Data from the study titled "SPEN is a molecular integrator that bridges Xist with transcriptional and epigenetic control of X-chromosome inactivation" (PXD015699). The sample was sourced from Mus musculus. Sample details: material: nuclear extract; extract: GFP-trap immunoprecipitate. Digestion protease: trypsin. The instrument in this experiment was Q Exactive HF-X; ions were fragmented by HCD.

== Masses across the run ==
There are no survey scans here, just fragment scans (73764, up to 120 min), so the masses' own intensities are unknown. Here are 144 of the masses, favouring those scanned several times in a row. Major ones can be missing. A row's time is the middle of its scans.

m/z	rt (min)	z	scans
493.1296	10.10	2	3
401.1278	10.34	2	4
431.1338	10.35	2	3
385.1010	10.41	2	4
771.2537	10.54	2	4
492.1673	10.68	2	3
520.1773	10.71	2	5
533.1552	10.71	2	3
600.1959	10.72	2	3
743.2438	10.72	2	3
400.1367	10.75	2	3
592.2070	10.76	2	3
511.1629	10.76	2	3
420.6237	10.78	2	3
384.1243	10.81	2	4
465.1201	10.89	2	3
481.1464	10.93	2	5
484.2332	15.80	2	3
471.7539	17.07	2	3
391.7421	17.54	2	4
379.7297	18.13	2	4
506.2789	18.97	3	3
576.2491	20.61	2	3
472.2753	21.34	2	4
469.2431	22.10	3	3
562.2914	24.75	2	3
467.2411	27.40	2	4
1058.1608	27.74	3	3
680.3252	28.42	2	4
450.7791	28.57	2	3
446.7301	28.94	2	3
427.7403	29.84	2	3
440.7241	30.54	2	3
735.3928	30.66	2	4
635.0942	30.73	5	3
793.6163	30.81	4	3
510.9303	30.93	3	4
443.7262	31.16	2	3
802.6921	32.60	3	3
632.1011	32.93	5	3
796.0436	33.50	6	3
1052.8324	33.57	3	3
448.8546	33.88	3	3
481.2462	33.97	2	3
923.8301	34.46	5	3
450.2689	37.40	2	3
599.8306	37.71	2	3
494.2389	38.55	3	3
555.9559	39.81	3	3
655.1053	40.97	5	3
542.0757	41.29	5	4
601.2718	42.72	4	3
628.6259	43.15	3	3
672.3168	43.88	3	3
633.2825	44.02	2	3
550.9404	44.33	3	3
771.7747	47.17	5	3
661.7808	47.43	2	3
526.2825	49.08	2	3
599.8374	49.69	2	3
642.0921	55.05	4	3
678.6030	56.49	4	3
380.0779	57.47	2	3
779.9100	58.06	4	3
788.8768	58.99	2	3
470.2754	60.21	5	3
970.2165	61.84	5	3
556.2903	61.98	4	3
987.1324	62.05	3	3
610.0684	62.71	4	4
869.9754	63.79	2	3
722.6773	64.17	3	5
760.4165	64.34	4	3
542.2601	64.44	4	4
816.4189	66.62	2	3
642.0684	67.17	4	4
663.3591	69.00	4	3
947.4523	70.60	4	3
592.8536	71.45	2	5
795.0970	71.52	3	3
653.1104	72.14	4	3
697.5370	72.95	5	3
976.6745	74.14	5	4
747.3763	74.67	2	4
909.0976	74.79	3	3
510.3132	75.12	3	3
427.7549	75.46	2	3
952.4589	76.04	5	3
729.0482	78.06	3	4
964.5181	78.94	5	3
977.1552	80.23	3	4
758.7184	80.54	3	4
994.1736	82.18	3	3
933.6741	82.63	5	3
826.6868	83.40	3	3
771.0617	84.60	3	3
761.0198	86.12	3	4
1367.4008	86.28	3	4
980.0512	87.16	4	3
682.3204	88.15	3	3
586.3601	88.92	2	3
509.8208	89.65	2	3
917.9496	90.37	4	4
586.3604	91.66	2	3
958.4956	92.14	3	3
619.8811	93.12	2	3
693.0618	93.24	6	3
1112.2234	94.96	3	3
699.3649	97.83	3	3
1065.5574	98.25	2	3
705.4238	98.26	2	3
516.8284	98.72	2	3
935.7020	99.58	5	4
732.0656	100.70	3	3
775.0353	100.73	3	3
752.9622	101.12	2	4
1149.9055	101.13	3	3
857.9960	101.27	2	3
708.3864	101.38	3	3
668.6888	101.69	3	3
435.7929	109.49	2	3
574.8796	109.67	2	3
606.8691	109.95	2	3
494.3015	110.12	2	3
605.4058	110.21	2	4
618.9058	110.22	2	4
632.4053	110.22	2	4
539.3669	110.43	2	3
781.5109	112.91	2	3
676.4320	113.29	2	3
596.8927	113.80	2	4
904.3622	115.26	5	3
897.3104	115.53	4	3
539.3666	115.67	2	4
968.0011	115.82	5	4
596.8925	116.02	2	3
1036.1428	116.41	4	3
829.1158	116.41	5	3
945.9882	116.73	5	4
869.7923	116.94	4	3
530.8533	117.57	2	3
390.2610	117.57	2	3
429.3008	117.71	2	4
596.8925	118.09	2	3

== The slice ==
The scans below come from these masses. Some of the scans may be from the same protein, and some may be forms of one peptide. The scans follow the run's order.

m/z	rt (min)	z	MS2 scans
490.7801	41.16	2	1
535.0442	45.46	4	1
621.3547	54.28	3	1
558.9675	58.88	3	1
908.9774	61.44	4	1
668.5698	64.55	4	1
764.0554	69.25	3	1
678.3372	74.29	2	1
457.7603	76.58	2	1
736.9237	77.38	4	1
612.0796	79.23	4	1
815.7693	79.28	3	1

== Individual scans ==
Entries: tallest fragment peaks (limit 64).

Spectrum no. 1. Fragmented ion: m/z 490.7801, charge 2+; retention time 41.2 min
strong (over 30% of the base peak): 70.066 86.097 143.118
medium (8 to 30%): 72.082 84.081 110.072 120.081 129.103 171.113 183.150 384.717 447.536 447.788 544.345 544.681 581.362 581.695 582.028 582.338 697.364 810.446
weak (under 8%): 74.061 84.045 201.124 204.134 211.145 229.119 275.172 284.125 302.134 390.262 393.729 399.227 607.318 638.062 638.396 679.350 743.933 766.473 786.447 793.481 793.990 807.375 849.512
Best hit: GLLDLGHAGK
Confidence: near certain, 99%
Protein: Germinal-center associated nuclear protein (Mcm3ap, Q9WUU9)
Fragment ions: 84.081 immonium K-NH3; 86.097 immonium L/I; 110.072 immonium H; 129.103 y1-H2O+; 143.118 a2+; 171.113 b2+; 201.124 internal-LD-CO; 204.134 y2+; 229.119 internal-LD; 275.172 y3+; 399.227 b4+; 582.338 y6+; 679.350 y7-H2O+; 697.364 y7+; 810.446 y8+

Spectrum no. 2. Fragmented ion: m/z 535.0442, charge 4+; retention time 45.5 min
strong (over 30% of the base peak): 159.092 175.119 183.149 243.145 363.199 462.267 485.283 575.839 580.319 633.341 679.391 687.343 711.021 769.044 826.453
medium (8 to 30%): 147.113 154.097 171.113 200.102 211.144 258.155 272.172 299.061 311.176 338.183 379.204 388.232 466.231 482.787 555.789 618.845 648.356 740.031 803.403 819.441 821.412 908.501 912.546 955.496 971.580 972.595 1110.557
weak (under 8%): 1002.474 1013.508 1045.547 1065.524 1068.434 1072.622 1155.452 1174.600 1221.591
Best hit: SIHPPTSTFPTPLLHVHQK
Confidence: very likely, 90%
Protein: Germinal-center associated nuclear protein (Mcm3ap, Q9WUU9)
Fragment ions: 147.113 y1+; 338.183 b3+; 633.341 b6+; 648.356 y5+; 803.403 b8-H2O+; 821.412 b8+; 971.580 y8+; 1065.524 b10+; 1072.622 y9+

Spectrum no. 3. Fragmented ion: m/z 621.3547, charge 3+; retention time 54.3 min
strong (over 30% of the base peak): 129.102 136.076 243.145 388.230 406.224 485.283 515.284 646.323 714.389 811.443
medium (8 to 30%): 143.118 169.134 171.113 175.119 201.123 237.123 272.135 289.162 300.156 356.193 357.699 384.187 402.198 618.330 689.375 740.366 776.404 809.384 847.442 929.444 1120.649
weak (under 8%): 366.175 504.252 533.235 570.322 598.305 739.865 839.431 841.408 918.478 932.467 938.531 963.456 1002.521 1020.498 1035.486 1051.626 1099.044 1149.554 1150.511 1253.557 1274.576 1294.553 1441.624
Best hit: GLEINSKPVLPPINSQR
Confidence: near certain, 99%
Protein: Suppressor of fused homolog (Sufu, Q9Z0P7)
Fragment ions: 143.118 a2+; 171.113 b2+; 175.119 y1+; 300.156 b3+; 357.699 y6++; 406.224 y7++; 504.252 y4+; 714.389 y6+; 811.443 y7+; 938.531 b9+; 1120.649 y10+

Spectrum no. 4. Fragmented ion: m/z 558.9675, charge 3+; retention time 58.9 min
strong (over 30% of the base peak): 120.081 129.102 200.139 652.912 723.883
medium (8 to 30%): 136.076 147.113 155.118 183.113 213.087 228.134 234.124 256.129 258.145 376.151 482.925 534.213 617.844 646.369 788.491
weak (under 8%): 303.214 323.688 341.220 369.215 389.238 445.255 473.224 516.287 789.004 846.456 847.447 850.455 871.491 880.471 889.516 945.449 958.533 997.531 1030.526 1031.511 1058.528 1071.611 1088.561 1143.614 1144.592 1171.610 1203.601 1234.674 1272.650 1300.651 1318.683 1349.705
Best hit: NIPDYLNDRAILEK picked at isotope +1
Confidence: near certain, 99%
Protein: Germinal-center associated nuclear protein (Mcm3ap, Q9WUU9)
Fragment ions: 129.102 y1-H2O+; 136.076 immonium Y; 147.113 y1+; 200.139 a2+; 213.087 internal-PD; 228.134 b2+; 258.145 y2-H2O+; 376.151 internal-PDY; 389.238 y3+; 482.925 y12+++; 617.844 y10++; 723.883 y12++; 958.533 y8+; 1071.611 y9+; 1234.674 y10+; 1349.705 y11+

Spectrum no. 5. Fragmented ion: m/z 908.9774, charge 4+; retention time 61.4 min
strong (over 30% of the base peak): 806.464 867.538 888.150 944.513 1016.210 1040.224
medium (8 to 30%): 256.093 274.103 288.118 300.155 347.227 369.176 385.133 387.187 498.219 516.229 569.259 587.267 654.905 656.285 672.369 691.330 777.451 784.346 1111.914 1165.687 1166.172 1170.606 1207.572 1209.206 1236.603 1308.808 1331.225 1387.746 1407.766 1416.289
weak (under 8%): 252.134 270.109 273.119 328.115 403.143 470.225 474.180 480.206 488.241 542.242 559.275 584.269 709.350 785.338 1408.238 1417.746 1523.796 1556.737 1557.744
Best hit: LGESEASQGIEDSPFQHSPLSKPIVRPAAGSLLSK
Confidence: very likely, 90%
Protein: Germinal-center associated nuclear protein (Mcm3ap, Q9WUU9)
Fragment ions: 256.093 internal-GES-H2O; 270.109 internal-SEA-H2O; 273.119 internal-SQG; 274.103 internal-GES; 288.118 internal-SEA; 300.155 b3+; 347.227 y3+; 369.176 b4-H2O+; 387.187 b4+; 403.143 internal-GESE; 498.219 b5-H2O+; 516.229 b5+; 559.275 a6+; 569.259 b6-H2O+; 587.267 b6+; 654.905 y13++; 656.285 b7-H2O+; 777.451 y22+++; 784.346 b8-H2O+; 785.338 b8-NH3+; 806.464 y23+++; 867.538 y17++; 944.513 y27+++; 1016.210 y29+++; 1111.914 y32+++; 1165.687 y22++; 1209.206 y23++; 1308.808 y13+; 1331.225 y25++; 1387.746 y26++; 1407.766 y27-NH3++; 1416.289 y27++; 1523.796 y29++

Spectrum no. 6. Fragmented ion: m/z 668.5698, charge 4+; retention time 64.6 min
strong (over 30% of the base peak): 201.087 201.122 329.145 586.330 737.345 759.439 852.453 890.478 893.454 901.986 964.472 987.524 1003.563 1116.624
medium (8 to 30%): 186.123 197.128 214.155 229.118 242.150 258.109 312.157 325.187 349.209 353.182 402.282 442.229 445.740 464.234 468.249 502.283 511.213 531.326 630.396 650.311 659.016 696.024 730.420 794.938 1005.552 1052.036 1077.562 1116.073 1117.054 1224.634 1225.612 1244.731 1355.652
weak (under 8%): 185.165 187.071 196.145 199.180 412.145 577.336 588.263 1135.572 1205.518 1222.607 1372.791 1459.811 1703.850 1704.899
Best hit: IDASKNEEDEGKMFIGGLSWDTTK
Confidence: very likely, 90%
Protein: a variant or close relative of Heterogeneous nuclear ribonucleoprotein D0 (Hnrnpd, Q60668)
Fragment ions: 201.122 a2+; 229.118 b2+; 349.209 y3+; 464.234 y4+; 650.311 y5+; 737.345 y6+; 964.472 y9+; 1077.562 y10+; 1224.634 y11+; 1355.652 y12+
Looks chimeric with: AEQLGAEGNVDESQKILMEVEKVR [z=4] - 201.087 b2+; 329.145 b3+; 402.282 y3+; 442.229 b4+; 531.326 y4+; 630.396 y5+; 759.439 y6+; 890.478 y7+; 1003.563 y8+; 1244.731 y10+; 1372.791 y11+

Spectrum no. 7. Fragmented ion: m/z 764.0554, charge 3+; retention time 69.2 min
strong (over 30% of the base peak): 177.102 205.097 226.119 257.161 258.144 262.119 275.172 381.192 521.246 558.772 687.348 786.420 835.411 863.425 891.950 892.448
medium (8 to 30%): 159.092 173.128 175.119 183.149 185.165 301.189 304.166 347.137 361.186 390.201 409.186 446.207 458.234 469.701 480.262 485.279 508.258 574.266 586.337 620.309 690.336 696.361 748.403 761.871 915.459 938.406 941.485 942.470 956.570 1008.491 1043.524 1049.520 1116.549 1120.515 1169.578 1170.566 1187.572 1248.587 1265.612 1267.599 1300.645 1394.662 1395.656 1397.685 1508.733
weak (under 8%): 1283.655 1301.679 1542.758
Best hit: GFGFVLFKESESVDKVMDQK
Confidence: near certain, 99%
Protein: Heterogeneous nuclear ribonucleoprotein D0 (Hnrnpd, Q60668)
Fragment ions: 177.102 a2+; 205.097 b2+; 257.161 y2-H2O+; 258.144 y2-NH3+; 262.119 b3+; 275.172 y2+; 304.166 internal-GFV; 381.192 a4+; 390.201 y3+; 409.186 b4+; 480.262 a5+; 508.258 b5+; 521.246 y4+; 620.309 y5+; 748.403 y6+; 761.871 y13++; 835.411 y14++; 863.425 y7+; 891.950 y15++; 892.448 y15++ isotope; 941.485 y16++; 942.470 b17-NH3++; 1008.491 b18++; 1043.524 y18++; 1049.520 y9+; 1248.587 y11-NH3+; 1265.612 y11+; 1394.662 y12+; 1395.656 y12+ isotope; 1542.758 b14+

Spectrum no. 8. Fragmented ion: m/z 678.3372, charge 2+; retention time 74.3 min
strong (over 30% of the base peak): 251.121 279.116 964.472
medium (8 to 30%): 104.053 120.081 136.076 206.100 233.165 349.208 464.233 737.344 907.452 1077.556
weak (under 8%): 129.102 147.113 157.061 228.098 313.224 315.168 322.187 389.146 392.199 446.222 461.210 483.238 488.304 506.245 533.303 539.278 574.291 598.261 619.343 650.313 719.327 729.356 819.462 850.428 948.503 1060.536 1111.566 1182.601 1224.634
Against scan 6, the neutral mass is about 1315.59 Da lighter. The peaks in common include scan 6's y3+, y4+, y5+, y6+, y9+, y10+ and y11+.
Best hit: MFIGGLSWDTTK
Confidence: near certain, 99%
Protein: Heterogeneous nuclear ribonucleoprotein D0 (Hnrnpd, Q60668)
Fragment ions: 104.053 immonium M; 120.081 immonium F; 129.102 y1-H2O+; 147.113 y1+; 251.121 a2+; 279.116 b2+; 315.168 internal-GGLS; 349.208 y3+; 389.146 internal-SWD; 392.199 b3+; 446.222 y4-H2O+; 464.233 y4+; 506.245 b5+; 539.278 y10++; 650.313 y5+; 719.327 y6-H2O+; 737.344 y6+; 850.428 y7+; 907.452 y8+; 964.472 y9+; 1060.536 y10-NH3+; 1077.556 y10+; 1224.634 y11+
Looks chimeric with: SSAYESLMEIVK [z=2] - 488.304 y4+; 819.462 y7+; 948.503 y8+; 1111.566 y9+; 1182.601 y10+

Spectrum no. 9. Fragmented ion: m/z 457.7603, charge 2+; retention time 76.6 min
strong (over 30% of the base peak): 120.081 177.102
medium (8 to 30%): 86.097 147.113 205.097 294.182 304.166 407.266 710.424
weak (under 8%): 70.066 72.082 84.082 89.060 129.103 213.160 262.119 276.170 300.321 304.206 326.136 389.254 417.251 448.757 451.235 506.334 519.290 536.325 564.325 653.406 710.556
Best hit: GFGFVLFK
Confidence: near certain, 99%
Protein: Heterogeneous nuclear ribonucleoprotein D0 (Hnrnpd, Q60668) (or a close relative)
Fragment ions: 72.082 immonium V; 84.082 immonium K-NH3; 86.097 immonium L/I; 120.081 immonium F; 129.103 y1-H2O+; 147.113 y1+; 177.102 a2+; 205.097 b2+; 213.160 internal-VL; 262.119 b3+; 276.170 y2-H2O+; 294.182 y2+; 304.166 internal-GFV; 389.254 y3-H2O+; 407.266 y3+; 417.251 internal-GFVL; 448.757 precursor-H2O++; 451.235 internal-FGFV; 506.334 y4+; 653.406 y5+; 710.424 y6+

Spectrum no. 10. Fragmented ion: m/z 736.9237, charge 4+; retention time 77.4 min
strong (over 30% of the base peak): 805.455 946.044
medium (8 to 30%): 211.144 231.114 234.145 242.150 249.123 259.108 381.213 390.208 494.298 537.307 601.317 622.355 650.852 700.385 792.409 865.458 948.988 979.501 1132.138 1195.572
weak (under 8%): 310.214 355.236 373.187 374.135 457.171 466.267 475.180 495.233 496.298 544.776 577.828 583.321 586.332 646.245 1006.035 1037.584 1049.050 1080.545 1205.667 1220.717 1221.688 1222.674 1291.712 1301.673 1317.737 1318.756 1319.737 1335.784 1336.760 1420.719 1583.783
Best hit: QLLQAKPFQPALPLVVLVPSSRGDSAGR
Confidence: very likely, 90%
Protein: Germinal-center associated nuclear protein (Mcm3ap, Q9WUU9)
Fragment ions: 211.144 internal-LP; 242.150 b2+; 310.214 internal-PLV; 355.236 b3+; 373.187 y4-NH3+; 390.208 y4+; 466.267 b4-NH3+; 495.233 y10++; 537.307 y16+++; 544.776 y11++; 601.317 y12++; 650.852 y13++; 700.385 y14++; 805.455 y16++; 946.044 y19++; 1037.584 b9-NH3+; 1132.138 y22++; 1205.667 b11-NH3+; 1220.717 b23++; 1222.674 b11+; 1318.756 b12-NH3+; 1335.784 b12+
Looks chimeric with: EFDTNGWQLFSK [z=2] - 234.145 y2+; 381.213 y3+; 494.298 y4+; 622.355 y5+; 865.458 y7+; 979.501 y8+; 1080.545 y9+; 1195.572 y10+

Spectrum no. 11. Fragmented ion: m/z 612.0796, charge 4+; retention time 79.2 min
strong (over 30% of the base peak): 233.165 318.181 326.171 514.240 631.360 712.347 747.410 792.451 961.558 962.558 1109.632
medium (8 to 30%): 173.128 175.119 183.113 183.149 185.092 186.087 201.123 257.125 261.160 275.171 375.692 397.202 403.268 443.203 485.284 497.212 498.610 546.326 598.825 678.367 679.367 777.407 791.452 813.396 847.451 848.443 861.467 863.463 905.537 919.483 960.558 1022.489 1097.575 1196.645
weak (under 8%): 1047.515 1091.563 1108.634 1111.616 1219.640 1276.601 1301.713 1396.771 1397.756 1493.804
Best hit: NAAWAPLDLPSIVSEHLPMKQK
Confidence: near certain, 99%
Protein: Germinal-center associated nuclear protein (Mcm3ap, Q9WUU9)
Fragment ions: 186.087 b2+; 257.125 b3+; 275.171 y2+; 326.171 internal-PLD; 403.268 y3+; 443.203 b4+; 497.212 b5-NH3+; 498.610 y13+++; 514.240 b5+; 598.825 y10++; 631.360 y5+; 747.410 y13++; 861.467 y15++; 1097.575 y9+; 1196.645 y10+; 1396.771 y12+; 1493.804 y13+

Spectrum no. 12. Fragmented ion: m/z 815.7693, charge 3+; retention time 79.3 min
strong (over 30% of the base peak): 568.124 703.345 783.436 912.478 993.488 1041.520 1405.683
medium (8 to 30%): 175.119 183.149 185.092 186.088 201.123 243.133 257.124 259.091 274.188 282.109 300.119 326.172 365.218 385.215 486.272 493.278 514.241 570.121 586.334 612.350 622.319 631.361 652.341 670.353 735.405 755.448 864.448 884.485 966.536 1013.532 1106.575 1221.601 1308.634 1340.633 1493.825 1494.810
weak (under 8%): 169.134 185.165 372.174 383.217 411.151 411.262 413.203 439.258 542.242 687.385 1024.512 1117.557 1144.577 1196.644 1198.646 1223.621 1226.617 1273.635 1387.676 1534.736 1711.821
Same neutral mass as scan 11, in a different charge state and at about the same time. The peaks in common include scan 11's b2+, b3+, b5+, y5+, y10+ and y13+.
Best hit: NAAWAPLDLPSIVSEHLPMKQK
Confidence: very likely, 90%
Protein: Germinal-center associated nuclear protein (Mcm3ap, Q9WUU9)
Fragment ions: 186.088 b2+; 257.124 b3+; 514.241 b5+; 631.361 y5+; 966.536 y17++; 1196.644 y10+; 1493.825 y13+
Looks chimeric with: RIDTPSLEEPSDLEELEQFAK [z=3] - 365.218 y3+; 493.278 y4+; 622.319 y5+; 670.353 b6+; 735.405 y6+; 783.436 b7+; 864.448 y7+; 912.478 b8+; 993.488 y8+; 1041.520 b9+; 1106.575 y9+; 1221.601 y10+; 1308.634 y11+; 1340.633 b12+; 1405.683 y12+; 1534.736 y13+

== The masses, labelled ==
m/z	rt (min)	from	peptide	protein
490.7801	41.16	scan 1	GLLDLGHAGK	Mcm3ap
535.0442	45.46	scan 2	SIHPPTSTFPTPLLHVHQK	Mcm3ap
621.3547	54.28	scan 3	GLEINSKPVLPPINSQR	Sufu
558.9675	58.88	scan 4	NIPDYLNDRAILEK picked at isotope +1	Mcm3ap
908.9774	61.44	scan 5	LGESEASQGIEDSPFQHSPLSKPIVRPAAGSLLSK	Mcm3ap
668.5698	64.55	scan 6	IDASKNEEDEGKMFIGGLSWDTTK	a variant or close relative of Hnrnpd
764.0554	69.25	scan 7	GFGFVLFKESESVDKVMDQK	Hnrnpd
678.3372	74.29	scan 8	MFIGGLSWDTTK	Hnrnpd
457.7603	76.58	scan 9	GFGFVLFK	Hnrnpd (or a close relative)
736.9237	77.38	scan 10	QLLQAKPFQPALPLVVLVPSSRGDSAGR	Mcm3ap
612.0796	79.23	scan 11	NAAWAPLDLPSIVSEHLPMKQK	Mcm3ap
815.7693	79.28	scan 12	NAAWAPLDLPSIVSEHLPMKQK	Mcm3ap

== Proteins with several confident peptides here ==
- Scans 1, 2, 4, 5, 10, 11 and 12: 6 peptides of Germinal-center associated nuclear protein (Mcm3ap, Q9WUU9). These scans cover residues 435-448, 514-548, 1287-1296, 1327-1348, 1477-1504 and 1806-1824 of its 1971 residues.
- Scans 6, 7, 8 and 9: 4 peptides of Heterogeneous nuclear ribonucleoprotein D0 (Hnrnpd, Q60668) or of its close relatives.